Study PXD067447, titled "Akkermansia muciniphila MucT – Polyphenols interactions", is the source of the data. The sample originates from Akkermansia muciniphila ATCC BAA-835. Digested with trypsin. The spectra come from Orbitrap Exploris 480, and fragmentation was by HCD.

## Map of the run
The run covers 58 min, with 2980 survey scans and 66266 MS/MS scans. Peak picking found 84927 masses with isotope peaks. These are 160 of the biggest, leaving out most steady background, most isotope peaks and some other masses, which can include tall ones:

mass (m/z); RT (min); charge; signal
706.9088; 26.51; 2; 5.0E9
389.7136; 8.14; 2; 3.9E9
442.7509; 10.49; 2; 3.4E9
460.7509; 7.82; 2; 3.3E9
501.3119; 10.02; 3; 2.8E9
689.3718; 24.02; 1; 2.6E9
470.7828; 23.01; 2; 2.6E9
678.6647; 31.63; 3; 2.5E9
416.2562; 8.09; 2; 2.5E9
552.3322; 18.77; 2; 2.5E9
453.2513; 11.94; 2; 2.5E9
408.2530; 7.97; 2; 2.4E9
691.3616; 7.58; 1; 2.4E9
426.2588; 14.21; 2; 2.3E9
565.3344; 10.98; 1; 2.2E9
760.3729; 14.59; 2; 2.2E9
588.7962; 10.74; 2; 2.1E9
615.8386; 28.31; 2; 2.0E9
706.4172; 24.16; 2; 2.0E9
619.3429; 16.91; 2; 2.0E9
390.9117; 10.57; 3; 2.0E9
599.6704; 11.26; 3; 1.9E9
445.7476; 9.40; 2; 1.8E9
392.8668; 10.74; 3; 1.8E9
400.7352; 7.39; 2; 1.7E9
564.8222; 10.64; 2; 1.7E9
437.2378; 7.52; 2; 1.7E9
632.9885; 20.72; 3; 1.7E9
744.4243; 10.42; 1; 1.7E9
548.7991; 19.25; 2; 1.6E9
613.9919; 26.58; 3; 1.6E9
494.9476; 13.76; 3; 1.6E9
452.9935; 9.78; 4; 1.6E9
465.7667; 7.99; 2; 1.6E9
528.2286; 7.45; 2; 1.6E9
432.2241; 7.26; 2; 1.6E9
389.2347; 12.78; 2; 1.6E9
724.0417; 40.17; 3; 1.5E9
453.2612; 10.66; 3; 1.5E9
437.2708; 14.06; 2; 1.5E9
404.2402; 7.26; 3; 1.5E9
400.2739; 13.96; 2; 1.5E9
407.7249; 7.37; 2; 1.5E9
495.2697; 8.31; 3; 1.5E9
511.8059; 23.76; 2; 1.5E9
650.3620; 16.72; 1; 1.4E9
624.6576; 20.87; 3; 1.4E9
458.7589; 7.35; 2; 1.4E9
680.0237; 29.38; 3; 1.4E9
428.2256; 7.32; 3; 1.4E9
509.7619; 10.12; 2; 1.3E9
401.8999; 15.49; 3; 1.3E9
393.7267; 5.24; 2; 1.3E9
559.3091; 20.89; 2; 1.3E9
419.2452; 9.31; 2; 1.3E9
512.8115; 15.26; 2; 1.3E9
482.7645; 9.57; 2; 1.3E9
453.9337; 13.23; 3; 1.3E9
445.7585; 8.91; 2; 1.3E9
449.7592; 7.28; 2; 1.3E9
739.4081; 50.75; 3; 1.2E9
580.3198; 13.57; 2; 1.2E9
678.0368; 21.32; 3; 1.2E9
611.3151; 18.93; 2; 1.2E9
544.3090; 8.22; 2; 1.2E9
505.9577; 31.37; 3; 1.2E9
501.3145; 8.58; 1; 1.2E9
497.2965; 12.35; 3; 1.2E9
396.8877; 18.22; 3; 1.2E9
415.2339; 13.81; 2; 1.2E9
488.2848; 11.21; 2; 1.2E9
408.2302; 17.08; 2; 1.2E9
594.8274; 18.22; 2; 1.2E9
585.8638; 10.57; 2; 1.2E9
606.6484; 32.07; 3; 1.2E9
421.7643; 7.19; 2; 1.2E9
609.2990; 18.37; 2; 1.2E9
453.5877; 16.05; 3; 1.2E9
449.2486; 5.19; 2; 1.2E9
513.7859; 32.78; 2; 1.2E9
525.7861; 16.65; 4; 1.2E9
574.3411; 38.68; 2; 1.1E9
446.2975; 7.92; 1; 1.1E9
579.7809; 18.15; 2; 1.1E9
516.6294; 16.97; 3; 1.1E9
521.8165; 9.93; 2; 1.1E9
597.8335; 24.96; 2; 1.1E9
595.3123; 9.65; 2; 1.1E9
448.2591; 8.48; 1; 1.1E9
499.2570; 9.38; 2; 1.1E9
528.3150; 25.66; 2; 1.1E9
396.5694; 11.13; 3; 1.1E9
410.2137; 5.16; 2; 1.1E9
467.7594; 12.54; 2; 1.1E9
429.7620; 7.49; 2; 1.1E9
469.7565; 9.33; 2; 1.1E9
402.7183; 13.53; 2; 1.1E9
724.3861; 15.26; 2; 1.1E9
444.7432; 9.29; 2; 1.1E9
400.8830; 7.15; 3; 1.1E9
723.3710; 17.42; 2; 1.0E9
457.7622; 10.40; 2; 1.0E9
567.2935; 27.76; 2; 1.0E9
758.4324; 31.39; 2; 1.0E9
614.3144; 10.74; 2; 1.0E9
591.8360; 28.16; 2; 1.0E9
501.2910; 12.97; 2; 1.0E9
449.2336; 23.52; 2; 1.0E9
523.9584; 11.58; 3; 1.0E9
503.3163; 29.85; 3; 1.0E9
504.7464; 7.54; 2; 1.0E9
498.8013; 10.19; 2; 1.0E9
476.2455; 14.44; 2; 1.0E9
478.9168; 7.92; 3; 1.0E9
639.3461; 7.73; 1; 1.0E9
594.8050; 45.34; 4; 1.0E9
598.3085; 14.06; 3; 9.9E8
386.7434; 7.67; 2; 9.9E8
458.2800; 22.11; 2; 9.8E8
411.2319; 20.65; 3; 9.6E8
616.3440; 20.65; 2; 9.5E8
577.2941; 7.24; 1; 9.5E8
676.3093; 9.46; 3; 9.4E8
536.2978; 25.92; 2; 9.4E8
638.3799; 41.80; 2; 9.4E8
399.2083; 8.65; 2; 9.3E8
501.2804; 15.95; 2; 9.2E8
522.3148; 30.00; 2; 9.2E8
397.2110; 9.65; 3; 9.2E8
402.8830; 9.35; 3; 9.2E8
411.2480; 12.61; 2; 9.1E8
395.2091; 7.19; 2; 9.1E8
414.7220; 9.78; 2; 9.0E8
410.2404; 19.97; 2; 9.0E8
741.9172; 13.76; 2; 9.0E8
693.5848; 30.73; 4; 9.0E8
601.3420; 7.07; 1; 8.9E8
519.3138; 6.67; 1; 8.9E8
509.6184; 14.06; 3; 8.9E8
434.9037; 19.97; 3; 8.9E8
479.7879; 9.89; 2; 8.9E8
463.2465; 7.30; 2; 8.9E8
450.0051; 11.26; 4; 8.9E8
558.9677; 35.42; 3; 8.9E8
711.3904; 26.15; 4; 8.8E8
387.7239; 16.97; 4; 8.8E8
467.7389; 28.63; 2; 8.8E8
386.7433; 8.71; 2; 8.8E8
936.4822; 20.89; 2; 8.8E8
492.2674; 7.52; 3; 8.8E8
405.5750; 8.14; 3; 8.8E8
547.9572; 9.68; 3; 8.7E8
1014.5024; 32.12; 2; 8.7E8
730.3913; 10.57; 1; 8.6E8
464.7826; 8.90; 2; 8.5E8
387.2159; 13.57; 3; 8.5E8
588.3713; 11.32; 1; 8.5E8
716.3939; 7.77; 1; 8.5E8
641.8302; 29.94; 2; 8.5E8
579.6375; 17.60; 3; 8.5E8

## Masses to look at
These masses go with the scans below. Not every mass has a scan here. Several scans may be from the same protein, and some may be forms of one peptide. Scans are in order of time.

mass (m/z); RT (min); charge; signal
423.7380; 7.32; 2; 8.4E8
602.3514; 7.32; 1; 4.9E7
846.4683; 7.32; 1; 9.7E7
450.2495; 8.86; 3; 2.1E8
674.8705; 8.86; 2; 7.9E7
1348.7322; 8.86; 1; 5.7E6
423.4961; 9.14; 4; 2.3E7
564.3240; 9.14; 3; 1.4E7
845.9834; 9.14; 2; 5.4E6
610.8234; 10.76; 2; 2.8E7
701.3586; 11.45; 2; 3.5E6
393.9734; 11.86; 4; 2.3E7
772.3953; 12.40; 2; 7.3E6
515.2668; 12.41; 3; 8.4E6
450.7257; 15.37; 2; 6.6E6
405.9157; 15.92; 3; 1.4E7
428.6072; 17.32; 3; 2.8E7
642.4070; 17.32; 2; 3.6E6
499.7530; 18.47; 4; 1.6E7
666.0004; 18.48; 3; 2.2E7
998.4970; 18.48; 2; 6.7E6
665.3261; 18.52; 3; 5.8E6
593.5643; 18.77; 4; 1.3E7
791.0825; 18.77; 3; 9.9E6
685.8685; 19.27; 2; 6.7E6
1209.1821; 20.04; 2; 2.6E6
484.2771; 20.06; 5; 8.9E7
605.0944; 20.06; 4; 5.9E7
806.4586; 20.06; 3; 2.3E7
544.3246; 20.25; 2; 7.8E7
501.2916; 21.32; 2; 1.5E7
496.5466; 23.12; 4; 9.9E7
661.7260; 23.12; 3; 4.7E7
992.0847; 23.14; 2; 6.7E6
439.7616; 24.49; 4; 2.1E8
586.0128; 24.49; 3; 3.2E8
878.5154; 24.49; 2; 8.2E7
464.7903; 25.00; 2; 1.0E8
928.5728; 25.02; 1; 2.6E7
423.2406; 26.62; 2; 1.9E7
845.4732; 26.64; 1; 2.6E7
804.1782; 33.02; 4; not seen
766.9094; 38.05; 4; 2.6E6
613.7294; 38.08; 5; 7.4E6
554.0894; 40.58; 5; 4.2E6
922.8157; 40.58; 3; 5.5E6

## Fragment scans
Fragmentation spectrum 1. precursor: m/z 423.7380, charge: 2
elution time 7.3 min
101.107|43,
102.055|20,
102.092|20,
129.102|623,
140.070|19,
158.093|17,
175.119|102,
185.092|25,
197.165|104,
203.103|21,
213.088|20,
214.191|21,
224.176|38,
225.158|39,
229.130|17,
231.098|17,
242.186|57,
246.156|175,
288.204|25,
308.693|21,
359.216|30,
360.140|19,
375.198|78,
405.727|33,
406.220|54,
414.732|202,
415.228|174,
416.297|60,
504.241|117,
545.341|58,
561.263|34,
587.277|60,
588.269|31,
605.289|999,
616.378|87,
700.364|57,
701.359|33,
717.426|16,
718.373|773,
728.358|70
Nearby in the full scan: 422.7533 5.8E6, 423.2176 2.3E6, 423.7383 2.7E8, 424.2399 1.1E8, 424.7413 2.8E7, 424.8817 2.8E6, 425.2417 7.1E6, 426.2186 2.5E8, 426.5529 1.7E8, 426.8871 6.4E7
Labelled peaks:
ion	m/z
a1	101.107
E immonium	102.055
y1-NH3	158.093
y1	175.119
internal TE-CO	203.103
internal TE-H2O	213.088
a2	214.191
b2-H2O	224.176
b2-NH3	225.158
y2-NH3	229.130
internal TE	231.098
b2	242.186
y2	246.156
internal TEE	360.140
y3	375.198
precursor-H2O++	414.732
precursor-NH3++	415.228
y4	504.241
y5-H2O	587.277
y5	605.289
y6-H2O	700.364
y6	718.373
ID: KLTEEAR, 99%

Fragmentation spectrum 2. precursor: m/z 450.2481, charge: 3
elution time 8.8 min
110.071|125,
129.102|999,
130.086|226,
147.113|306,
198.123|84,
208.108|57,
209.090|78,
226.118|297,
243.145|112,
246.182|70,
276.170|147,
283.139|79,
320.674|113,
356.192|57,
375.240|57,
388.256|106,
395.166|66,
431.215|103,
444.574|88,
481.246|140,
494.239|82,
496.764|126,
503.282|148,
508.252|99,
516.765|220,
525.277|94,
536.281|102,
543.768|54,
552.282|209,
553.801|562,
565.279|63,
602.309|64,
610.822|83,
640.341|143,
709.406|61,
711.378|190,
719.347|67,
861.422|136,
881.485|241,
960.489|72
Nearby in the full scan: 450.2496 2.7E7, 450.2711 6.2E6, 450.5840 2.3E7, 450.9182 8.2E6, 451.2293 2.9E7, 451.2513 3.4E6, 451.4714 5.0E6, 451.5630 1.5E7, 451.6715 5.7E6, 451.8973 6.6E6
Labelled peaks:
ion	m/z
H immonium	110.071
y1-H2O	129.102
y1-NH3	130.086
y1	147.113
b2-NH3	226.118
b2	243.145
y2	246.182
internal PQG	283.139
y6++	320.674
y7++	356.192
y4	388.256
internal AHDA	395.166
precursor-NH3+++	444.574
b9++	481.246
y10-NH3++	496.764
y5	503.282
b5-NH3	508.252
b10++	516.765
b5	525.277
b11-NH3++	543.768
b11++	552.282
y11++	553.801
y12-NH3++	602.309
y12++	610.822
y6	640.341
y7	711.378
y9	881.485
ID: KNPQGLAHDAAVK, 99%

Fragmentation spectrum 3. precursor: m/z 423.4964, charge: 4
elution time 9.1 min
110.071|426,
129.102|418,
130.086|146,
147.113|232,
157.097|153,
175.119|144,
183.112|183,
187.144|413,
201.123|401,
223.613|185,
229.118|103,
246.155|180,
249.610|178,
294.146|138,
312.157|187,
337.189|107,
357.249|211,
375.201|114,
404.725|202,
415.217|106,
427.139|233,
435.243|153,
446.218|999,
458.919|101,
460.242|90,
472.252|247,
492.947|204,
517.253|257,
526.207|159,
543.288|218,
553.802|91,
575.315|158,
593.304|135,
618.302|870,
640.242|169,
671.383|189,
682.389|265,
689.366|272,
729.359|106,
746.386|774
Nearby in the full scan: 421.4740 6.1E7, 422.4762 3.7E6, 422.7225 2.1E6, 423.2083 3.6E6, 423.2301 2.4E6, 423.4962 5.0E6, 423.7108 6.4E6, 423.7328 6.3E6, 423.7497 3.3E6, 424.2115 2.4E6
Labelled peaks:
ion	m/z
H immonium	110.071
y1-H2O	129.102
y1-NH3	130.086
y1	147.113
a2	187.144
y6-NH3++	312.157
y10+++	337.189
b12+++	435.243
b13+++	458.919
y14+++	492.947
y11++	553.802
ID: TIKKNPQGLAHDAAVK, 90%

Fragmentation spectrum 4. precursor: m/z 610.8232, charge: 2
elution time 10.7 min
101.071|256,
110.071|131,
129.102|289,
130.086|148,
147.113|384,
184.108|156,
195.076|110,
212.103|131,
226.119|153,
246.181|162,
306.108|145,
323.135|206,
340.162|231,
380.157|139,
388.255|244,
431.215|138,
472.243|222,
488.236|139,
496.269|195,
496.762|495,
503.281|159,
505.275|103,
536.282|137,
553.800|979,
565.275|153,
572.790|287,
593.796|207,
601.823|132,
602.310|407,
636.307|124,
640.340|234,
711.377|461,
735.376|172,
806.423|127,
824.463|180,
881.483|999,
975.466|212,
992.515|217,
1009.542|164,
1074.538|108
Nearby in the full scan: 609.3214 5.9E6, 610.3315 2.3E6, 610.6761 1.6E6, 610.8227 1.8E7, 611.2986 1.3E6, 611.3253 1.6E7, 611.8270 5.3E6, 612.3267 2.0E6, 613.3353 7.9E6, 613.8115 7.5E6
Against scan 2, this peptide measures about 128.09 Da lighter. The peaks in common include scan 2's y1, y2, y4, y5, y6, y7, y9 and y11++. Moved by the same mass, divided by the ion's charge: scan 2's b11++ to 488.236 (b10++ here).
Labelled peaks:
ion	m/z
Q immonium	101.071
H immonium	110.071
y1-H2O	129.102
y1-NH3	130.086
y1	147.113
a2	184.108
b2-NH3	195.076
b2	212.103
internal PQ	226.119
y2	246.181
b3-NH3	323.135
b3	340.162
b4-NH3	380.157
y4	388.255
b10++	488.236
y10-H2O++	496.269
y10-NH3++	496.762
y5	503.281
y10++	505.275
y11++	553.800
precursor-H2O++	601.823
precursor-NH3++	602.310
y6	640.340
y7	711.377
y8	824.463
y9	881.483
b10	975.466
y10-NH3	992.515
y10	1009.542
b11	1074.538
ID: NPQGLAHDAAVK, 99%

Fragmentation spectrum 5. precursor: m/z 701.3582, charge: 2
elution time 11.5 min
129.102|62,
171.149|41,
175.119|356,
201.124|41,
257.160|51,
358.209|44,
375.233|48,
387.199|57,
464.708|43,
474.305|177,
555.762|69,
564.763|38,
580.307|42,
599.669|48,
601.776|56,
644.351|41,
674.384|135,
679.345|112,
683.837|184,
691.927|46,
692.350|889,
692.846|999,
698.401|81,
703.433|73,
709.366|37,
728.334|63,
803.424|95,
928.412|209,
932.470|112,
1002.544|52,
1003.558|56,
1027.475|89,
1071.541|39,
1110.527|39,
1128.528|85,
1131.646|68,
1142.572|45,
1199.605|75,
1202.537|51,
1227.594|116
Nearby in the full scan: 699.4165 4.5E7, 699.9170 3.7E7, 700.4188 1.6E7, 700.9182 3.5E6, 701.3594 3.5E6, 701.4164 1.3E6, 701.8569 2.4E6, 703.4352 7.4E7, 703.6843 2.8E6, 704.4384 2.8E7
Labelled peaks:
ion	m/z
y1	175.119
internal VT	201.124
y2-NH3	257.160
y3-NH3	358.209
y3	375.233
b8++	464.708
y4	474.305
b10-H2O++	555.762
b10++	564.763
y10++	580.307
y6	674.384
precursor-H2O++	692.350
precursor-NH3++	692.846
b6	728.334
y7	803.424
b8	928.412
y8	932.470
b9	1027.475
y9-NH3	1071.541
b10-H2O	1110.527
b10	1128.528
y10-NH3	1142.572
a11	1199.605
b11	1227.594
ID: QNAREEAEVTVR, 99%

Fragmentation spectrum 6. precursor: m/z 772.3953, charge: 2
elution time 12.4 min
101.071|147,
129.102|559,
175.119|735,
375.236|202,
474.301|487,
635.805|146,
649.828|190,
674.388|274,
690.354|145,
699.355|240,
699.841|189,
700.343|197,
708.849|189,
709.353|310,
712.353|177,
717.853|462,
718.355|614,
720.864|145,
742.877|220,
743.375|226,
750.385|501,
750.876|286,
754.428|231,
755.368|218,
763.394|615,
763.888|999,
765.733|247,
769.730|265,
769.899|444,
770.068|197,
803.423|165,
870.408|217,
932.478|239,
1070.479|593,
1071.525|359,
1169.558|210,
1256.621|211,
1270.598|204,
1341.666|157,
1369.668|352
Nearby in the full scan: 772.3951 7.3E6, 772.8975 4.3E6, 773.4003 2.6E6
Compared with scan 5, this peptide measures about 142.07 Da heavier. Recurring here: that scan's y1, y3, y4, y6, y7 and y8. Shifted by that mass, divided by the ion's charge: that scan's b6 to 870.408 (b8 here), b8 to 1070.479 (b10 here), b9 to 1169.558 (b11 here), b10 to 1270.598 (b12 here), b10++ to 635.805 (b12++ here).
Labelled peaks:
ion	m/z
Q immonium	101.071
y1	175.119
y3	375.236
y4	474.301
b12++	635.805
y6	674.388
precursor-H2O++	763.394
precursor-NH3++	763.888
y7	803.423
b8	870.408
y8	932.478
b10	1070.479
y9-NH3	1071.525
b11	1169.558
y11-NH3	1256.621
b12	1270.598
b13	1369.668
ID: AAQNAREEAEVTVR, 99%

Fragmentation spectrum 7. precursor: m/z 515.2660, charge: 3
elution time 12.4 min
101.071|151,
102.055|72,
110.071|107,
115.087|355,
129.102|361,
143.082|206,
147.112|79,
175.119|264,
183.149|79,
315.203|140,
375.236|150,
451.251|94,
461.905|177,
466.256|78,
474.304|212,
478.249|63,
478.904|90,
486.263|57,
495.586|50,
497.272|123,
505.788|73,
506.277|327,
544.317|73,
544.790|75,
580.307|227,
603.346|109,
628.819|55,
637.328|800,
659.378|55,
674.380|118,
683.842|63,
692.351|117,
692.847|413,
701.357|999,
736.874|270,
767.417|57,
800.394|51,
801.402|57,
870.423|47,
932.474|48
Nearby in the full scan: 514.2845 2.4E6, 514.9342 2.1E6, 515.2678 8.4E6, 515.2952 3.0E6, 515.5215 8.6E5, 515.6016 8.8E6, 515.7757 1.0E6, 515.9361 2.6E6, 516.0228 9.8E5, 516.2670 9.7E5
Same neutral mass as scan 6, in a different charge state and at about the same time. The peaks in common include scan 6's y1, y3, y4, y6 and y8.
Labelled peaks:
ion	m/z
Q immonium	101.071
E immonium	102.055
a2	115.087
b2	143.082
y1	175.119
y3	375.236
y4	474.304
y9++	544.790
y10++	580.307
y5	603.346
y11-NH3++	628.819
y11++	637.328
y6	674.380
y12-H2O++	692.351
y12-NH3++	692.847
y12++	701.357
y13++	736.874
y8	932.474
ID: AAQNAREEAEVTVR, 99%

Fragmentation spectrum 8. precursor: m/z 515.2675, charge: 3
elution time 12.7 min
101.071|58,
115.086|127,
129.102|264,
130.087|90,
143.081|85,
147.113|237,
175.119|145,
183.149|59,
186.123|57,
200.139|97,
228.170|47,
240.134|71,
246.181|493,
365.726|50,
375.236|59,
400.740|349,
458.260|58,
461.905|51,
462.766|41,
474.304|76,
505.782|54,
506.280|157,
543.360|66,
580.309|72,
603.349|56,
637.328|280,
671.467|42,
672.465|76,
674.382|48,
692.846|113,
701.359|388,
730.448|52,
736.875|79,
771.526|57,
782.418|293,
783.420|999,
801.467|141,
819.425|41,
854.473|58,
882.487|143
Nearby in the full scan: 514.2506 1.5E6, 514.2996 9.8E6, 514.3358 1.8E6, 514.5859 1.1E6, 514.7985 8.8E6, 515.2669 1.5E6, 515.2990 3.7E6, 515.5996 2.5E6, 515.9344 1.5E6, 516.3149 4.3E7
The same precursor as scan 7 and at about the same time. Shared peaks include that scan's y3, y4, y5, y6, y10++, y11++, y12++ and y13++.
Labelled peaks:
ion	m/z
Q immonium	101.071
a2	115.086
b2	143.081
y1	175.119
y3	375.236
y4	474.304
y10++	580.309
y5	603.349
y11++	637.328
y6	674.382
y12-NH3++	692.846
y12++	701.359
y13++	736.875
ID: AAQNAREEAEVTVR, 99%

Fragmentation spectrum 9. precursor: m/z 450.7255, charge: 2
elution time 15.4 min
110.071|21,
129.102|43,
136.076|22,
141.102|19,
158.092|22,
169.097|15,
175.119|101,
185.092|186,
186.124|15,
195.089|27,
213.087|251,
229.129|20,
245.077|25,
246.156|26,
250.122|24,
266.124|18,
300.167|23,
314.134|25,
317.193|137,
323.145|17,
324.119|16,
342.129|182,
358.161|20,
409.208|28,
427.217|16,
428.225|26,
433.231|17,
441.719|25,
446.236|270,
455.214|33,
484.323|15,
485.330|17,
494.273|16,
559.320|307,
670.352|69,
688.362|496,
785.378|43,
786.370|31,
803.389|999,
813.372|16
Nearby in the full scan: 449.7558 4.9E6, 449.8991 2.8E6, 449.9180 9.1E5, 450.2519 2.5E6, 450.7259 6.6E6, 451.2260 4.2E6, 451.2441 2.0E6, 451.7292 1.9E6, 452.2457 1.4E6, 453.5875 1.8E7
Labelled peaks:
ion	m/z
y1-NH3	158.092
y1	175.119
a2	185.092
b2	213.087
y2-NH3	229.129
internal DE	245.077
y2	246.156
y3-NH3	300.167
a3	314.134
y3	317.193
b3-H2O	324.119
b3	342.129
internal DEL	358.161
a4	427.217
y4-H2O	428.225
precursor-H2O++	441.719
y4	446.236
b4	455.214
y5	559.320
y6-H2O	670.352
y6	688.362
y7-H2O	785.378
y7-NH3	786.370
y7	803.389
ID: PDELEAAR, 99%

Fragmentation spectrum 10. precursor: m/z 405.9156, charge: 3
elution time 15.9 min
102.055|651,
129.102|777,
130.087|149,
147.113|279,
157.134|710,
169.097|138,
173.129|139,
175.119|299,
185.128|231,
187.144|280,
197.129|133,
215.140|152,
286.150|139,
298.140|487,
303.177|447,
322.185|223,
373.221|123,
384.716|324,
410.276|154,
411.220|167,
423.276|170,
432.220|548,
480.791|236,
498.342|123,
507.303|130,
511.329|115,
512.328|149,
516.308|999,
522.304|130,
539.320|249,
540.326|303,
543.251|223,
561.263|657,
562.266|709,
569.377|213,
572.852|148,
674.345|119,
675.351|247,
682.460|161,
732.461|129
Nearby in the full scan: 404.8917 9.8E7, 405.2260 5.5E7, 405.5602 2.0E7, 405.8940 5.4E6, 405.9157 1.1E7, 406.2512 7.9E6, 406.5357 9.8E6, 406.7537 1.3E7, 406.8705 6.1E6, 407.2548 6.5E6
Labelled peaks:
ion	m/z
y1-H2O	129.102
y1-NH3	130.087
y1	147.113
a2	157.134
b2	185.128
y7++	423.276
y8++	480.791
y9-H2O++	507.303
y9++	516.308
y10++	572.852
y6	732.461
ID: ALADLDKTIKK, 99%
Probably mixed in: KLAPLIR (2+), giving y1 175.119, b4 410.276, y4 498.342, y5 569.377, y6 682.460

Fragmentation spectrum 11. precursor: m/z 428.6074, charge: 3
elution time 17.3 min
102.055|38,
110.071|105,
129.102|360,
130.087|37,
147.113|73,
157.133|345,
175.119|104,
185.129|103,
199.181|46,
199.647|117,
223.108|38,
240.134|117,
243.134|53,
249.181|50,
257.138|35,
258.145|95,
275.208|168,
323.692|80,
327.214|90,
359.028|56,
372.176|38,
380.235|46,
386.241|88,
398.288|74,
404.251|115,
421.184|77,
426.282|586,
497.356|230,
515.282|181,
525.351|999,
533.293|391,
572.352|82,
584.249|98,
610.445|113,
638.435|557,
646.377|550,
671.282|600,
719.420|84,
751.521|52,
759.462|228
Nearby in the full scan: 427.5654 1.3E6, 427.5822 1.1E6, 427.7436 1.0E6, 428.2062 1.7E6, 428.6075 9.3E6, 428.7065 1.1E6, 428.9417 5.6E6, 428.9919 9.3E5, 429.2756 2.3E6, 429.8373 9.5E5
Labelled peaks:
ion	m/z
E immonium	102.055
y1-H2O	129.102
y1-NH3	130.087
y1	147.113
internal LE	243.134
y4-H2O++	258.145
y2	275.208
y5++	323.692
b3	327.214
internal LEE	372.176
y6++	380.235
y3-H2O	386.241
a4	398.288
y3	404.251
b4	426.282
a5	497.356
y4-H2O	515.282
b5	525.351
y4	533.293
b6	638.435
y5	646.377
b7	751.521
y6	759.462
ID: ARVVVLLEEKK, 99%

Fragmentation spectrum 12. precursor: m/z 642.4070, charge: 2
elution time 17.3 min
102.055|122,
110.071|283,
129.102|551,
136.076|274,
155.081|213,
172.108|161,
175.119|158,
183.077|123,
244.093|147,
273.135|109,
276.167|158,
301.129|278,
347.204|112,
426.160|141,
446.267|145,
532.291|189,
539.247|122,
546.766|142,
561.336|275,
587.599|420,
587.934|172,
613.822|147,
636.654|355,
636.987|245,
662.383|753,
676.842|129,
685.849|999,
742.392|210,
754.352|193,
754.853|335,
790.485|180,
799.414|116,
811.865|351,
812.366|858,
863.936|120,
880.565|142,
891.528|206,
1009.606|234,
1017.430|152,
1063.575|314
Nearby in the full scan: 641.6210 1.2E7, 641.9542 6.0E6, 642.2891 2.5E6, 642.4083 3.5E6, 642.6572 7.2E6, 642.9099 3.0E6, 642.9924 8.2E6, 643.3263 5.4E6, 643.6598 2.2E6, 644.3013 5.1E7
Labelled peaks:
ion	m/z
E immonium	102.055
y1-H2O	129.102
b8	880.565
b9	1009.606
ID: ARVVVLLEEKK, 60%
Probably mixed in: QAENISGYGDTKTTITAR (3+), giving y1 175.119, y3 347.204, y5 561.336, y6 662.383, y8 891.528, y10 1063.575

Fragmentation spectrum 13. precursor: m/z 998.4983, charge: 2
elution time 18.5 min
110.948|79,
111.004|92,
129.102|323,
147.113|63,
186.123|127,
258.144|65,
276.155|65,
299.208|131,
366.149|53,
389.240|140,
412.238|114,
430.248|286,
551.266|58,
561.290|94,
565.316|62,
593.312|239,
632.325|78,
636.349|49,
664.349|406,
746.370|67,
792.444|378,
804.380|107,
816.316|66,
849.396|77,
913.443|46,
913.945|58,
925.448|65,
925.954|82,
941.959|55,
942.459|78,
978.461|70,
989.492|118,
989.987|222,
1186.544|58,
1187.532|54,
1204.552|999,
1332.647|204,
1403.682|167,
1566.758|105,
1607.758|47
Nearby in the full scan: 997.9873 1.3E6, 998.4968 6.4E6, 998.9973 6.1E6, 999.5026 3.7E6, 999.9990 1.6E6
Labelled peaks:
ion	m/z
y1-H2O	129.102
y1	147.113
internal GK	186.123
y2-H2O	258.144
y2	276.155
b3	299.208
internal MYA	366.149
y3	389.240
b4-H2O	412.238
b4	430.248
y5	561.290
a5	565.316
b5	593.312
y6	632.325
b6	664.349
y7	746.370
b7	792.444
b15++	804.380
y15++	849.396
y16++	913.443
y16++ isotope	913.945
b17++	925.448
b17++ isotope	925.954
y17++	941.959
y17++ isotope	942.459
y9	978.461
precursor-H2O++	989.492
precursor-NH3++	989.987
y11-H2O	1186.544
y11-NH3	1187.532
y11	1204.552
y12	1332.647
y13	1403.682
y14	1566.758
b15	1607.758
ID: IGKMYAKPETMNAGDLEK, 99%

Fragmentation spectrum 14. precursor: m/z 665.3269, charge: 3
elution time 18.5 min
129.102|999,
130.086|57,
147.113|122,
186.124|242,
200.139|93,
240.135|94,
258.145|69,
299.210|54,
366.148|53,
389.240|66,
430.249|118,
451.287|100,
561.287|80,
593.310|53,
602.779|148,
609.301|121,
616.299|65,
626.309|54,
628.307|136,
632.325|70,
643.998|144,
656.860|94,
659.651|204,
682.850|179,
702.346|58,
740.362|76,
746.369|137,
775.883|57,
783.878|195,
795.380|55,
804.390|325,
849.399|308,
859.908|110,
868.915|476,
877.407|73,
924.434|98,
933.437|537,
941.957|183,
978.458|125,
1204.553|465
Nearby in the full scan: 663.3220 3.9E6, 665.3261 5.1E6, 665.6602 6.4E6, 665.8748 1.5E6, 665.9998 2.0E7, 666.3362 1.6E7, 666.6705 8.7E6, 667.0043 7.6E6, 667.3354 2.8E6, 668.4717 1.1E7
Labelled peaks: -
ID: none found

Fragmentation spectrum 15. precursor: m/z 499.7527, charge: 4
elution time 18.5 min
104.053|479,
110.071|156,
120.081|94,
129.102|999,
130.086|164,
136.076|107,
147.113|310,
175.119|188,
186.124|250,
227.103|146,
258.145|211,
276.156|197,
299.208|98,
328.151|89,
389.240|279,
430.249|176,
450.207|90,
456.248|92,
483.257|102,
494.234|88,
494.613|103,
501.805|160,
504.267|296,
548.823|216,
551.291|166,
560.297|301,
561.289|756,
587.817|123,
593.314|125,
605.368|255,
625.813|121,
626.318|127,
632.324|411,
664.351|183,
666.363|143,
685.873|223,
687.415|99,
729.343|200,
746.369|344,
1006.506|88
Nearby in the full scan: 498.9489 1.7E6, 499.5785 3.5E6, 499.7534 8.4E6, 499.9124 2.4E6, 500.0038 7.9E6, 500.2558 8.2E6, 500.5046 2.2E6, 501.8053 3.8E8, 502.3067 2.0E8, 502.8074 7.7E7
Same neutral mass as scan 13, in a different charge state and at about the same time. The peaks in common include that scan's b5, b6, y1, y2, y3, y5, y6 and y7.
Labelled peaks:
ion	m/z
M immonium	104.053
y1-H2O	129.102
y1-NH3	130.086
Y immonium	136.076
y1	147.113
internal GK	186.124
internal PE	227.103
y2-H2O	258.145
y2	276.156
b3	299.208
internal PET	328.151
y3	389.240
b4	430.249
internal KPET	456.248
y4	504.267
b10-H2O++	551.291
b10++	560.297
y5	561.289
b5	593.314
b11++	625.813
b11++ isotope	626.318
y6	632.324
b6	664.351
y7-NH3	729.343
y7	746.369
ID: IGKMYAKPETMNAGDLEK, 99%

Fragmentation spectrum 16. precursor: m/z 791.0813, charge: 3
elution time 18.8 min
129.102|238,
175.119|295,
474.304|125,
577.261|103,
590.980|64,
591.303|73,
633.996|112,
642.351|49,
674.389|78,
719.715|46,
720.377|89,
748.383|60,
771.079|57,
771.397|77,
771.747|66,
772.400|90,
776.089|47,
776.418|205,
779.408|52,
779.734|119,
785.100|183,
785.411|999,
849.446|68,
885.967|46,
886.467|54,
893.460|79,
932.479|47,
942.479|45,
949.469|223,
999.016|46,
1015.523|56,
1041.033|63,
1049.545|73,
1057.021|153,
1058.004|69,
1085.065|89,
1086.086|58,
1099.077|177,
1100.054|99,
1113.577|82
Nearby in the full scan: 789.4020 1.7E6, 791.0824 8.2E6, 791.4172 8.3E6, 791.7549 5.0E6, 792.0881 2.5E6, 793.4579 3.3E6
Against scan 8, the neutral mass is about 827.44 Da heavier. Recurring here: that scan's y1, y4 and y6.
Labelled peaks:
ion	m/z
y1	175.119
y4	474.304
b12++	642.351
y6	674.389
b13++	720.377
y14++	772.400
b14-NH3++	776.418
precursor-H2O+++	785.100
precursor-NH3+++	785.411
b15++	849.446
y16++	885.967
y16++ isotope	886.467
y8	932.479
b17++	949.469
b18++	999.016
b19-NH3++	1041.033
b19++	1049.545
y19-NH3++	1057.021
b20++	1099.077
y20-NH3++	1113.577
ID: KLTEEARAAQNAREEAEVTVR, 90%

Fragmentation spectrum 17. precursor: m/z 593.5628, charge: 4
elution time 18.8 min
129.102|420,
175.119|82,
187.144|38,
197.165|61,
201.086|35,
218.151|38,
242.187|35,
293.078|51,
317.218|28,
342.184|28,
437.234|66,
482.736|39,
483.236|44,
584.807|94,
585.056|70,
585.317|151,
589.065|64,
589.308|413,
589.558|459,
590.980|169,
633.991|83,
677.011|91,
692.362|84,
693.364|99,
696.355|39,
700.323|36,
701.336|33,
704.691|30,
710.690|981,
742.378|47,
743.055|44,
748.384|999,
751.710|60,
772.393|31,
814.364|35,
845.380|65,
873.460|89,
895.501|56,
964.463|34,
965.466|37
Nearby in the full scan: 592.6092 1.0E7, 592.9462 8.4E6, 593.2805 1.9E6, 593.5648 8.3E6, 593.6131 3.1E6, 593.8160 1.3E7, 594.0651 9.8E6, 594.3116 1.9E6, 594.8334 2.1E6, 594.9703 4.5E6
Labelled peaks:
ion	m/z
y1	175.119
internal EA	201.086
b2	242.187
precursor-H2O++++	589.065
precursor-NH3++++	589.308
precursor-NH3++++ isotope	589.558
y16+++	590.980
y17+++	633.991
y18+++	677.011
y19+++	710.690
y20+++	748.384
y14++	772.393
ID: KLTEEARAAQNAREEAEVTVR, 90%

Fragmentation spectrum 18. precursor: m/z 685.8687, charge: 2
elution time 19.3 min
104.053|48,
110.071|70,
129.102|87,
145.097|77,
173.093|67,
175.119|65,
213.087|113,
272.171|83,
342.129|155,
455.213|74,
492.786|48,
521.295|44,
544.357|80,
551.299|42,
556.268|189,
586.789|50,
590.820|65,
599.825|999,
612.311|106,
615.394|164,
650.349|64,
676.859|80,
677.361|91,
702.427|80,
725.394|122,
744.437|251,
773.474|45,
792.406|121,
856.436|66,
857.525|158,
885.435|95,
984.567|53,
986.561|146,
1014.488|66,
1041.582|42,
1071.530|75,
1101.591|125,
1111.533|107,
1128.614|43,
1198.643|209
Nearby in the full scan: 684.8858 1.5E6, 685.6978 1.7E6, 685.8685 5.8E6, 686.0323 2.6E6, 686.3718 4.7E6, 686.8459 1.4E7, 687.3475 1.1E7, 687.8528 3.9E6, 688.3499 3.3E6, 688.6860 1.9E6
Labelled peaks:
ion	m/z
y1-H2O	129.102
a2	145.097
b2	173.093
internal PD	213.087
internal PDE	342.129
internal PDEL	455.213
y5	544.357
y10++	551.299
y11-H2O++	590.820
y11++	599.825
y6	615.394
y12++	650.349
precursor-H2O++	676.859
precursor-NH3++	677.361
y7	744.437
y8	857.525
y9	986.561
y10	1101.591
y11	1198.643
ID: ATPDELEAARIGK, 99%

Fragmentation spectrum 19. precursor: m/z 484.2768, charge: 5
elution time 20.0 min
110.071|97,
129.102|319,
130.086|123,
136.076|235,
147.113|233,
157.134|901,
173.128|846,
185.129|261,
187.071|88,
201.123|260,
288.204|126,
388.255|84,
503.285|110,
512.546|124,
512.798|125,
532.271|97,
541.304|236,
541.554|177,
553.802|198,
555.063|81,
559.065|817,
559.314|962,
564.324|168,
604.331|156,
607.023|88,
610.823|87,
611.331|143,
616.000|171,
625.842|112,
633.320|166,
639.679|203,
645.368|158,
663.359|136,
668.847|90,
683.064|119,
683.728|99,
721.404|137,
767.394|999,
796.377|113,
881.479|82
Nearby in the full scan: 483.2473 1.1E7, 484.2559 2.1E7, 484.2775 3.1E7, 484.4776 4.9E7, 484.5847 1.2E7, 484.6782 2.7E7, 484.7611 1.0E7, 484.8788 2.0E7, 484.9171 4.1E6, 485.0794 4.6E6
Relative to scan 2, the neutral mass is about 1068.63 Da heavier. The peaks in common include that scan's y1, y4, y5, y9, y11++ and y12++.
Labelled peaks:
ion	m/z
H immonium	110.071
y1-H2O	129.102
y1-NH3	130.086
y1	147.113
a2	157.134
b2	185.129
y4	388.255
y5	503.285
y11++	553.802
y16+++	564.324
y17+++	607.023
y12++	610.823
y18+++	645.368
y19+++	683.064
y20+++	721.404
y9	881.479
ID: ALADLDKTIKKNPQGLAHDAAVK, 99%

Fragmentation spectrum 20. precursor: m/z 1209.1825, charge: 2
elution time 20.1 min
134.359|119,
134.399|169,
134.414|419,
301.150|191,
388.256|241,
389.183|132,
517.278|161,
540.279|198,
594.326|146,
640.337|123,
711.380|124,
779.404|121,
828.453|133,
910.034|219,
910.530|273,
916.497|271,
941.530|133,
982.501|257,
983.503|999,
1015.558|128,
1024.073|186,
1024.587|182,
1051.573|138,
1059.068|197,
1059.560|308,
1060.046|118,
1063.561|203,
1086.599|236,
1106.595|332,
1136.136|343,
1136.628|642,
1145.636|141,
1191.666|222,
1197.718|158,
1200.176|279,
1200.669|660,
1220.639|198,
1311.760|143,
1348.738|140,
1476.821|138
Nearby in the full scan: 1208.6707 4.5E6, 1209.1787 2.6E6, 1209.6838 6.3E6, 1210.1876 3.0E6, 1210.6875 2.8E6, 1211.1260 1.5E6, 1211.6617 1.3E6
Relative to scan 2, the neutral mass is about 1068.63 Da heavier. The peaks in common include scan 2's y4, y6 and y7. Moved by the same mass, divided by the ion's charge: that scan's b2 to 1311.760 (b12 here), b9++ to 1015.558 (b19++ here), b11++ to 1086.599 (b21++ here).
Labelled peaks:
ion	m/z
y4	388.256
y6	640.337
y7	711.380
b8	828.453
y17++	910.034
y17++ isotope	910.530
b9	941.530
b19++	1015.558
y19++	1024.073
b21++	1086.599
y11	1106.595
b22++	1136.136
b11	1197.718
precursor-H2O++	1200.176
precursor-NH3++	1200.669
y12	1220.639
b12	1311.760
y13	1348.738
y14	1476.821
ID: ALADLDKTIKKNPQGLAHDAAVK, 99%

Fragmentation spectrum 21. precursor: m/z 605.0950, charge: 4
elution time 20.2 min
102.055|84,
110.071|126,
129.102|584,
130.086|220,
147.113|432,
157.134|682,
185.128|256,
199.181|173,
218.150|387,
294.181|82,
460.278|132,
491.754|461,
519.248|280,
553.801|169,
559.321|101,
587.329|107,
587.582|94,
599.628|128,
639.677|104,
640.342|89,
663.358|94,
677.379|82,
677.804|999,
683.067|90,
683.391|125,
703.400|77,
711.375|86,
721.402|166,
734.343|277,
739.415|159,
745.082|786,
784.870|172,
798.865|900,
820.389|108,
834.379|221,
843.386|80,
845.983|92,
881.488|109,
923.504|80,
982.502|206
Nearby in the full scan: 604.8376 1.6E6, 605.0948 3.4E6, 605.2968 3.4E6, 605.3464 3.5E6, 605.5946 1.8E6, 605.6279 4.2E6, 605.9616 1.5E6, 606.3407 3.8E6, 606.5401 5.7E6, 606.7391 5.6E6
The same neutral mass as scan 19, at another charge and at about the same time. The peaks in common include scan 19's b2, y1, y9, y11++, y19+++ and y20+++.
Labelled peaks:
ion	m/z
H immonium	110.071
y1-H2O	129.102
y1-NH3	130.086
y1	147.113
a2	157.134
b2	185.128
y11++	553.801
y6	640.342
b19+++	677.379
y19+++	683.067
y7	711.375
y20+++	721.402
y21+++	745.082
y16++	845.983
y9	881.488
ID: ALADLDKTIKKNPQGLAHDAAVK, 90%

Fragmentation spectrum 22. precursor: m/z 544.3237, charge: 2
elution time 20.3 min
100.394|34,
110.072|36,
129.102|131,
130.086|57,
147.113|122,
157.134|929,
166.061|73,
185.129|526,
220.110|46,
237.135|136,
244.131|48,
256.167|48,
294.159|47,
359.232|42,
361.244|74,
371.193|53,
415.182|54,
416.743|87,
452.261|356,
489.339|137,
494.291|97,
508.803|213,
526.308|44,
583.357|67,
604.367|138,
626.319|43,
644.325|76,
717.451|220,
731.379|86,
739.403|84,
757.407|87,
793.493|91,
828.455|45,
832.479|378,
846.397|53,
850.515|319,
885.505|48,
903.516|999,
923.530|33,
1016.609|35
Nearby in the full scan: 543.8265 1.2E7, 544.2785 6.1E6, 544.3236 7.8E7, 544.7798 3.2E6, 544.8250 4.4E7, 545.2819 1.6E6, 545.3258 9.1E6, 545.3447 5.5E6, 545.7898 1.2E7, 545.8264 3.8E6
Relative to scan 10, this peptide measures about 128.09 Da lighter. Shared peaks include that scan's b2 and y1. Shifted by that mass, divided by the ion's charge: that scan's y6 to 604.367 (y5 here), y7++ to 359.232 (y6++ here), y8++ to 416.743 (y7++ here), y9++ to 452.261 (y8++ here), y10++ to 508.803 (y9++ here).
Labelled peaks:
ion	m/z
y1-H2O	129.102
y1-NH3	130.086
y1	147.113
a2	157.134
b2	185.129
internal DK	244.131
b3	256.167
y6++	359.232
y3	361.244
b4	371.193
internal ADLD	415.182
y7++	416.743
y8++	452.261
y4	489.339
y9++	508.803
y5	604.367
y6	717.451
b8	828.455
y7	832.479
y8-H2O	885.505
y8	903.516
ID: ALADLDKTIK, 99%
Probably mixed in: VHGPIPLPTR (2+), giving b2 237.135, b3 294.159, y5 583.357, y7 793.493, y8 850.515

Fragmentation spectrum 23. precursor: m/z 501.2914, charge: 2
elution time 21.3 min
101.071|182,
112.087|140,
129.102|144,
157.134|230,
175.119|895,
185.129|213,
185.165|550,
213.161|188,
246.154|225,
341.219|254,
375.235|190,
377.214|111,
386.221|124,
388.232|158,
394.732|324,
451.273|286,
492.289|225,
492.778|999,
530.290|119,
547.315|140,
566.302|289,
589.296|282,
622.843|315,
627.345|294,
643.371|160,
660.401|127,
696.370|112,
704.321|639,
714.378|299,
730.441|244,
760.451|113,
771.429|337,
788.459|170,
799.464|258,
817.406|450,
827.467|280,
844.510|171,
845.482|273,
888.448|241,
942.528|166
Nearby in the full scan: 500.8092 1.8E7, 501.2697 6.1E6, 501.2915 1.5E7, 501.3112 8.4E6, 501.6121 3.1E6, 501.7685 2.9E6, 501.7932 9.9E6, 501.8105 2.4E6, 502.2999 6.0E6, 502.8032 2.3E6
Labelled peaks:
ion	m/z
R-NH3 immonium	112.087
y1	175.119
y3	375.235
precursor-H2O++	492.289
precursor-NH3++	492.778
b5	627.345
b6-H2O	696.370
b6	714.378
y6	730.441
a7	799.464
b7	827.467
ID: RDLIESIR, 99%
Probably mixed in: VIQILCRR (2+), giving b2 213.161, b3 341.219, y4 547.315, y5 660.401, y6 788.459

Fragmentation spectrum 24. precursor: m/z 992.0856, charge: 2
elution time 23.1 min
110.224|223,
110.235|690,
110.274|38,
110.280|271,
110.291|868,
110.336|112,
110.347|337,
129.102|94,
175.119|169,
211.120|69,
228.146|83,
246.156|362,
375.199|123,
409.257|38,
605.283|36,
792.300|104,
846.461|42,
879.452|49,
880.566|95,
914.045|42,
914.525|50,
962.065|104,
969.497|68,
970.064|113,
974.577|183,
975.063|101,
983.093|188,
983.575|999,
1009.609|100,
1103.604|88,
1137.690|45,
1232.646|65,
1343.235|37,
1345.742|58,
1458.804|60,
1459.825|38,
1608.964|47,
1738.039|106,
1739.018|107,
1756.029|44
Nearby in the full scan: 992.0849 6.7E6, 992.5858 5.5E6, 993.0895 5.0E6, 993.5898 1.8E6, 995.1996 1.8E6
Against scan 11, the neutral mass is about 699.36 Da heavier. Moved by the same mass: that scan's y1 to 846.461 (y7 here), y2 to 974.577 (y8 here), y3 to 1103.604 (y9 here), y4 to 1232.646 (y10 here), y5 to 1345.742 (y11 here).
Labelled peaks:
ion	m/z
y1	175.119
b2-NH3	211.120
b2	228.146
y2	246.156
y3	375.199
b4-NH3	409.257
y5	605.283
y7	846.461
b8	880.566
y8	974.577
precursor-H2O++	983.093
precursor-NH3++	983.575
b9	1009.609
y9	1103.604
b10	1137.690
y10	1232.646
y11	1345.742
y12	1458.804
b14	1608.964
b15	1738.039
y15-NH3	1739.018
y15	1756.029
ID: ARVVVLLEEKKLTEEAR, 99%

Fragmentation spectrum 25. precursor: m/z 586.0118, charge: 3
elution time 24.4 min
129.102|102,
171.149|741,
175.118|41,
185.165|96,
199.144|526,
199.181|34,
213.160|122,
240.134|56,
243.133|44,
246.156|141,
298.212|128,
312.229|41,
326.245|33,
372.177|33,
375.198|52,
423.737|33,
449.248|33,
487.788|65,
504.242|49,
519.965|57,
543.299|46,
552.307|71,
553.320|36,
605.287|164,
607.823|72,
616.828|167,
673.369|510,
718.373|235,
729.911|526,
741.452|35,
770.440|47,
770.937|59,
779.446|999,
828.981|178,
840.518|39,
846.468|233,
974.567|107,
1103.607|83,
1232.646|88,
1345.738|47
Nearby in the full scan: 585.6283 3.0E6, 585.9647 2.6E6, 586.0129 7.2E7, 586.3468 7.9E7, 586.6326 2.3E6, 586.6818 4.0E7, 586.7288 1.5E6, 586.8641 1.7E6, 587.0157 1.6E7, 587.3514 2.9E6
Compared with scan 24, the neutral mass is about 227.14 Da lighter. The peaks in common include scan 24's y2, y3, y5, y7, y8, y9, y10 and y11.
Labelled peaks:
ion	m/z
a2	171.149
y1	175.118
internal VL-CO	185.165
b2	199.144
internal VL	213.160
internal LE	243.133
y2	246.156
b3	298.212
internal VVL	312.229
internal VLL	326.245
internal LEE	372.177
y3	375.198
y7++	423.737
y8++	487.788
y4	504.242
y13+++	519.965
y9-H2O++	543.299
y9++	552.307
y5	605.287
y10-H2O++	607.823
y10++	616.828
y11++	673.369
y6	718.373
y12++	729.911
y13-H2O++	770.440
y13-NH3++	770.937
y13++	779.446
y14++	828.981
y7	846.468
y8	974.567
y9	1103.607
y10	1232.646
y11	1345.738
ID: VVVLLEEKKLTEEAR, 99%

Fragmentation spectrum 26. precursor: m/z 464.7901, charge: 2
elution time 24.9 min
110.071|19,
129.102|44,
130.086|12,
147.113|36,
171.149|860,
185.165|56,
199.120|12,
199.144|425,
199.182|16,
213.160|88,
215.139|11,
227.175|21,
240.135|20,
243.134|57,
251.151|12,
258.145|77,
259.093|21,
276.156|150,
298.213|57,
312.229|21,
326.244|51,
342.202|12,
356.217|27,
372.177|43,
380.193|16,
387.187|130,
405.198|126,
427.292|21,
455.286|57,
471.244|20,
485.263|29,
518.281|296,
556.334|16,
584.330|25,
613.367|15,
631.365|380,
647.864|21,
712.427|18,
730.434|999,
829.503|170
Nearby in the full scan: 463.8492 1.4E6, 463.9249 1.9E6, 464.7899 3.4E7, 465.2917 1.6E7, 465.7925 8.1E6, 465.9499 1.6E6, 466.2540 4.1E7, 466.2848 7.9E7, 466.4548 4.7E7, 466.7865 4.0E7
Compared with scan 25, this peptide measures about 827.45 Da lighter. Shared peaks include that scan's b2 and b3. Shifted by that mass: that scan's y8 to 147.113 (y1 here), y9 to 276.156 (y2 here), y10 to 405.198 (y3 here), y11 to 518.281 (y4 here).
Labelled peaks:
ion	m/z
y1-H2O	129.102
y1-NH3	130.086
y1	147.113
a2	171.149
internal VL-CO	185.165
b2	199.144
internal LL-CO	199.182
internal VL	213.160
internal LE-CO	215.139
internal LL	227.175
internal LE	243.134
y2-H2O	258.145
internal EE	259.093
y2	276.156
b3	298.213
internal VVL	312.229
internal VLL	326.244
internal LLE	356.217
internal LEE	372.177
y3-H2O	387.187
y3	405.198
internal VLLE	455.286
internal LLEE	485.263
y4	518.281
y5	631.365
y6-H2O	712.427
y6	730.434
y7	829.503
ID: VVVLLEEK, 99%

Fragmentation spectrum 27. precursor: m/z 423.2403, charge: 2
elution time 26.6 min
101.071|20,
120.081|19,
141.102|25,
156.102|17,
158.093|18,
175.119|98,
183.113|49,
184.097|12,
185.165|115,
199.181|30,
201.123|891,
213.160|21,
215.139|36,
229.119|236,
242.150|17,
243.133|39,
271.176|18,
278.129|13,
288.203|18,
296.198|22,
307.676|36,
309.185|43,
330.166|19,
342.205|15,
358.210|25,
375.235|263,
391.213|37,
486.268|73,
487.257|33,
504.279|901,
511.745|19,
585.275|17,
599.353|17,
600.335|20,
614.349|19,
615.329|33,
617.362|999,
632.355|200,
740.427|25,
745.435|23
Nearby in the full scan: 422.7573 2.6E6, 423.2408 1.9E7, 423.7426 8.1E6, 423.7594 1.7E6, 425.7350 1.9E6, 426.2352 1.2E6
Labelled peaks:
ion	m/z
y1-NH3	158.093
y1	175.119
a2	201.123
internal IE-CO	215.139
b2	229.119
internal IE	243.133
y2-NH3	271.176
y2	288.203
y5++	309.185
internal IES	330.166
b3	342.205
y3-NH3	358.210
y3	375.235
y4-H2O	486.268
y4	504.279
y5-H2O	599.353
y5-NH3	600.335
y5	617.362
ID: DLIESIR, 95%

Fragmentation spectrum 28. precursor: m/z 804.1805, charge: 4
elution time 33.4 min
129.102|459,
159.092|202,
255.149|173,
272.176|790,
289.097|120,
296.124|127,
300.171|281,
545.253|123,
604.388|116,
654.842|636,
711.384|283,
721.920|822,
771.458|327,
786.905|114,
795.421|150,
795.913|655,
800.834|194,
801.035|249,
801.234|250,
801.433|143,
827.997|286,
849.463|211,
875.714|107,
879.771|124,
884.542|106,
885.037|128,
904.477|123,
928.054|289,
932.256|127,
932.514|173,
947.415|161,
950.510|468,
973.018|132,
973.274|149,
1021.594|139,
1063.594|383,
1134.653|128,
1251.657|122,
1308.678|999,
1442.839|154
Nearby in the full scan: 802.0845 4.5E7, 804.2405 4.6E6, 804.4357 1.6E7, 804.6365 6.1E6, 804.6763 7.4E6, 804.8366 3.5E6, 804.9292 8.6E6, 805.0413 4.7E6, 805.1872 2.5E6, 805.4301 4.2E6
Labelled peaks:
ion	m/z
b2	289.097
y14++	721.920
y15++	771.458
y16++	827.997
y17++	884.542
y17++ isotope	885.037
y18++	928.054
b8	947.415
y14	1442.839
ID: NC(pam)TVEVETPESVSLLVPVSGGIKDSVTVKR, 40%

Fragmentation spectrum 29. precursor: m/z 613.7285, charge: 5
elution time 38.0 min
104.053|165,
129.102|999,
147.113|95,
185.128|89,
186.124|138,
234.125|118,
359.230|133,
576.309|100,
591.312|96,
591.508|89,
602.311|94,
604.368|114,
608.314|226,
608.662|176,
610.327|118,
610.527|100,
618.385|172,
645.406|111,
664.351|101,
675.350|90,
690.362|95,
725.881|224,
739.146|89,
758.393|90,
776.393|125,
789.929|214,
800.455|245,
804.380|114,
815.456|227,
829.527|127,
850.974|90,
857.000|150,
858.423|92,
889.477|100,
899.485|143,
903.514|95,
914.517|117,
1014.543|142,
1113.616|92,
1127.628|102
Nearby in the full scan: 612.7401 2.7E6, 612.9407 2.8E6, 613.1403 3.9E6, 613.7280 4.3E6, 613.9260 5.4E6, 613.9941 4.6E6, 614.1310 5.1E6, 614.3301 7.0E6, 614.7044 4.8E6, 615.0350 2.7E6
Against scan 13, the neutral mass is about 1068.62 Da heavier. The peaks in common include that scan's b6, b15++ and y1.
Labelled peaks:
ion	m/z
M immonium	104.053
y1-H2O	129.102
y1	147.113
y6++	359.230
y5	604.368
precursor-NH3^5	610.327
precursor-NH3^5 isotope	610.527
b6	664.351
y21+++	758.393
b15++	804.380
y15++	815.456
y16++	850.974
y17-NH3++	899.485
y8	903.514
ID: IGKMYAKPETMNAGDLEKALADLDKTIK, 90%

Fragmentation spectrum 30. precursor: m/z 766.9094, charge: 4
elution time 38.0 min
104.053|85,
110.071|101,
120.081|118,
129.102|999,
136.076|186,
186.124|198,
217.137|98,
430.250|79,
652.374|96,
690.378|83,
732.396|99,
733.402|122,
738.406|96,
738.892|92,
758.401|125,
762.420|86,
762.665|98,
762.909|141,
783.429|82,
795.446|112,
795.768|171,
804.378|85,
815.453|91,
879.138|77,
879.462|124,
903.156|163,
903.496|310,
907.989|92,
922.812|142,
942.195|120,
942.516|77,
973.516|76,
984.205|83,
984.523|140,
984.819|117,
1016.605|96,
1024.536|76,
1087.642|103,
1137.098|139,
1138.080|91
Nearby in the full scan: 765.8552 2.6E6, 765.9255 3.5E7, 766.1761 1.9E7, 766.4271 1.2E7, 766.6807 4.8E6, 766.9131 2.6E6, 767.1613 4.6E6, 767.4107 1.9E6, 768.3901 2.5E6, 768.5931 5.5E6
The same neutral mass as scan 29, in a different charge state and at about the same time. Recurring here: scan 29's b15++, y15++ and y21+++.
Labelled peaks:
ion	m/z
M immonium	104.053
y1-H2O	129.102
Y immonium	136.076
b4	430.250
y21+++	758.401
precursor-H2O++++	762.420
precursor-NH3++++	762.665
b15++	804.378
y15++	815.453
y24+++	879.138
y17++	907.989
y25+++	922.812
y18++	973.516
y27+++	984.523
y9	1016.605
y10	1087.642
y21++	1137.098
ID: IGKMYAKPETMNAGDLEKALADLDKTIK, 90%

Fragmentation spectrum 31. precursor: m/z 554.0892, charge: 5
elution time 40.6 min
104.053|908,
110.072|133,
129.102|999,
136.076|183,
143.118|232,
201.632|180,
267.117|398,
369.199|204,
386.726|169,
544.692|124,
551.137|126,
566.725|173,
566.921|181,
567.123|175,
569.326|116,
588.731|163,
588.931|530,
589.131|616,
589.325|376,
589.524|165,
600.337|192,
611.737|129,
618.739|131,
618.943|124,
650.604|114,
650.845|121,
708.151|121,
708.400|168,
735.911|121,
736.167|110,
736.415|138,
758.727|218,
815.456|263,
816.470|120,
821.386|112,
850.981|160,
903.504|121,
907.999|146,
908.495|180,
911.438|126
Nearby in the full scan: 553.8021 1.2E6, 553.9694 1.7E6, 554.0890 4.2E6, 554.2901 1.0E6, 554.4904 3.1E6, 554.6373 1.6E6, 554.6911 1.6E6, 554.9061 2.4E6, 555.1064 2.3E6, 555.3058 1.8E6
Compared with scan 29, this peptide measures about 298.20 Da lighter. Recurring here: that scan's y8, y15++ and y16++.
Labelled peaks:
ion	m/z
M immonium	104.053
y1-H2O	129.102
Y immonium	136.076
a2	267.117
y15++	815.456
b7	821.386
y16++	850.981
y8	903.504
y17++	907.999
y17++ isotope	908.495
ID: MYAKPETMNAGDLEKALADLDKTIK, 60%

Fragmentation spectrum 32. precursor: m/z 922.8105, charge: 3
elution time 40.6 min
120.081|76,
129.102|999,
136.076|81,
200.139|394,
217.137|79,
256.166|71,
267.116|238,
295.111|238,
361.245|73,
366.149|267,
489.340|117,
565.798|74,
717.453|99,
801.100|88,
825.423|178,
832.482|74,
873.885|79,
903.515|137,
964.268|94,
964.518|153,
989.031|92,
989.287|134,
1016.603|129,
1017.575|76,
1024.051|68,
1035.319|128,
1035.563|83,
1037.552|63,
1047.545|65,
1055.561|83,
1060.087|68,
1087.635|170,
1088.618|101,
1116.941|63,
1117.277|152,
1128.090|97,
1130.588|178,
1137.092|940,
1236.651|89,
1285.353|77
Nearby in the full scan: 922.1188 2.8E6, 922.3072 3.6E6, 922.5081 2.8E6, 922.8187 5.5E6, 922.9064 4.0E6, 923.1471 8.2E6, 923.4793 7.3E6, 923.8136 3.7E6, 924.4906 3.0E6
Against scan 30, this peptide measures about 298.20 Da lighter. Shared peaks include that scan's y9, y10 and y21++.
Labelled peaks:
ion	m/z
y1-H2O	129.102
Y immonium	136.076
internal AK	200.139
internal ALA	256.166
a2	267.116
b2	295.111
y3	361.245
b3	366.149
y4	489.340
y6	717.453
y7	832.482
y8	903.515
y18-H2O++	964.518
y9	1016.603
y19++	1024.051
y10	1087.635
y21-H2O++	1128.090
y21++	1137.092
y23++	1236.651
ID: MYAKPETMNAGDLEKALADLDKTIK, 90%

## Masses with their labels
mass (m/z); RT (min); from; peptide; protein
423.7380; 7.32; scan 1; KLTEEAR; Uncharacterized protein (B2UL22)
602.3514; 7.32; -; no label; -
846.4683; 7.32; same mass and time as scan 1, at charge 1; KLTEEAR; Uncharacterized protein (B2UL22)
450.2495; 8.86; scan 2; KNPQGLAHDAAVK; Uncharacterized protein (B2UL22)
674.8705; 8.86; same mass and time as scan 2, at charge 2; KNPQGLAHDAAVK; Uncharacterized protein (B2UL22)
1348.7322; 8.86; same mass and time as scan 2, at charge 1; KNPQGLAHDAAVK; Uncharacterized protein (B2UL22)
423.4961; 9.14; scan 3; TIKKNPQGLAHDAAVK; Uncharacterized protein (B2UL22)
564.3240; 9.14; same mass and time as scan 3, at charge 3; TIKKNPQGLAHDAAVK; Uncharacterized protein (B2UL22)
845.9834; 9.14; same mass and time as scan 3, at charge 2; TIKKNPQGLAHDAAVK; Uncharacterized protein (B2UL22)
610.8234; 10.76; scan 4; NPQGLAHDAAVK; Uncharacterized protein (B2UL22)
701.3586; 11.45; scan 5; QNAREEAEVTVR; Uncharacterized protein (B2UL22)
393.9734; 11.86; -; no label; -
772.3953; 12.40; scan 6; AAQNAREEAEVTVR; Uncharacterized protein (B2UL22)
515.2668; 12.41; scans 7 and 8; AAQNAREEAEVTVR; Uncharacterized protein (B2UL22)
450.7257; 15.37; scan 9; PDELEAAR; Uncharacterized protein (B2UL22)
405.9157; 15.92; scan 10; ALADLDKTIKK; Uncharacterized protein (B2UL22)
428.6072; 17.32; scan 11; ARVVVLLEEKK; Uncharacterized protein (B2UL22)
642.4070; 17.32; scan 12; ARVVVLLEEKK (uncertain); Uncharacterized protein (B2UL22), if the peptide is right
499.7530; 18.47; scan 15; IGKMYAKPETMNAGDLEK; Uncharacterized protein (B2UL22)
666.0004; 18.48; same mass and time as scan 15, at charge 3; IGKMYAKPETMNAGDLEK; Uncharacterized protein (B2UL22)
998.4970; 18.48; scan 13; IGKMYAKPETMNAGDLEK; Uncharacterized protein (B2UL22)
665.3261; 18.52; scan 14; no label; -
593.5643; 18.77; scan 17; KLTEEARAAQNAREEAEVTVR; Uncharacterized protein (B2UL22)
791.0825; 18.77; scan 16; KLTEEARAAQNAREEAEVTVR; Uncharacterized protein (B2UL22)
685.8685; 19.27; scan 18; ATPDELEAARIGK; Uncharacterized protein (B2UL22)
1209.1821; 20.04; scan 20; ALADLDKTIKKNPQGLAHDAAVK; Uncharacterized protein (B2UL22)
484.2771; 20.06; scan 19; ALADLDKTIKKNPQGLAHDAAVK; Uncharacterized protein (B2UL22)
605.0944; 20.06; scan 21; ALADLDKTIKKNPQGLAHDAAVK; Uncharacterized protein (B2UL22)
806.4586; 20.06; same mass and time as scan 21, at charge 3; ALADLDKTIKKNPQGLAHDAAVK; Uncharacterized protein (B2UL22)
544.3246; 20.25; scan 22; ALADLDKTIK; Uncharacterized protein (B2UL22)
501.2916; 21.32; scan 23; RDLIESIR; Uncharacterized protein (B2UL22)
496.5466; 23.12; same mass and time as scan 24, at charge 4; ARVVVLLEEKKLTEEAR; Uncharacterized protein (B2UL22)
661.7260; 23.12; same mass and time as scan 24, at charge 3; ARVVVLLEEKKLTEEAR; Uncharacterized protein (B2UL22)
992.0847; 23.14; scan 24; ARVVVLLEEKKLTEEAR; Uncharacterized protein (B2UL22)
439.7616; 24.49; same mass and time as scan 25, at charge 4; VVVLLEEKKLTEEAR; Uncharacterized protein (B2UL22)
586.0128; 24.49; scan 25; VVVLLEEKKLTEEAR; Uncharacterized protein (B2UL22)
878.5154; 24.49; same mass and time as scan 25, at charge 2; VVVLLEEKKLTEEAR; Uncharacterized protein (B2UL22)
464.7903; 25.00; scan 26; VVVLLEEK; Uncharacterized protein (B2UL22)
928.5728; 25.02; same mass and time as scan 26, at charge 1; VVVLLEEK; Uncharacterized protein (B2UL22)
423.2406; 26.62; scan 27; DLIESIR; Uncharacterized protein (B2UL22)
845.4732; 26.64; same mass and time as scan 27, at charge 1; DLIESIR; Uncharacterized protein (B2UL22)
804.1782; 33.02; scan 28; NC(pam)TVEVETPESVSLLVPVSGGIKDSVTVKR (only a guess); Uncharacterized protein (B2UL22), if the peptide is right
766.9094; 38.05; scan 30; IGKMYAKPETMNAGDLEKALADLDKTIK; Uncharacterized protein (B2UL22)
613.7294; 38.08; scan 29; IGKMYAKPETMNAGDLEKALADLDKTIK; Uncharacterized protein (B2UL22)
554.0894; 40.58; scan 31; MYAKPETMNAGDLEKALADLDKTIK (uncertain); Uncharacterized protein (B2UL22), if the peptide is right
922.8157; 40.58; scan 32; MYAKPETMNAGDLEKALADLDKTIK; Uncharacterized protein (B2UL22)

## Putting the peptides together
- Scans 1, 2, 3, 4, 5, 6, 7, 8, 9, 10, 11, 13, 15, 16, 17, 18, 19, 20, 21, 22, 23, 24, 25, 26, 27, 29, 30 and 32: 21 peptides of Uncharacterized protein (Amuc_1473, B2UL22). These scans cover residues 60-67, 69-119 and 122-152 of its 408 residues. Scans 12, 28 and 31 may belong here too.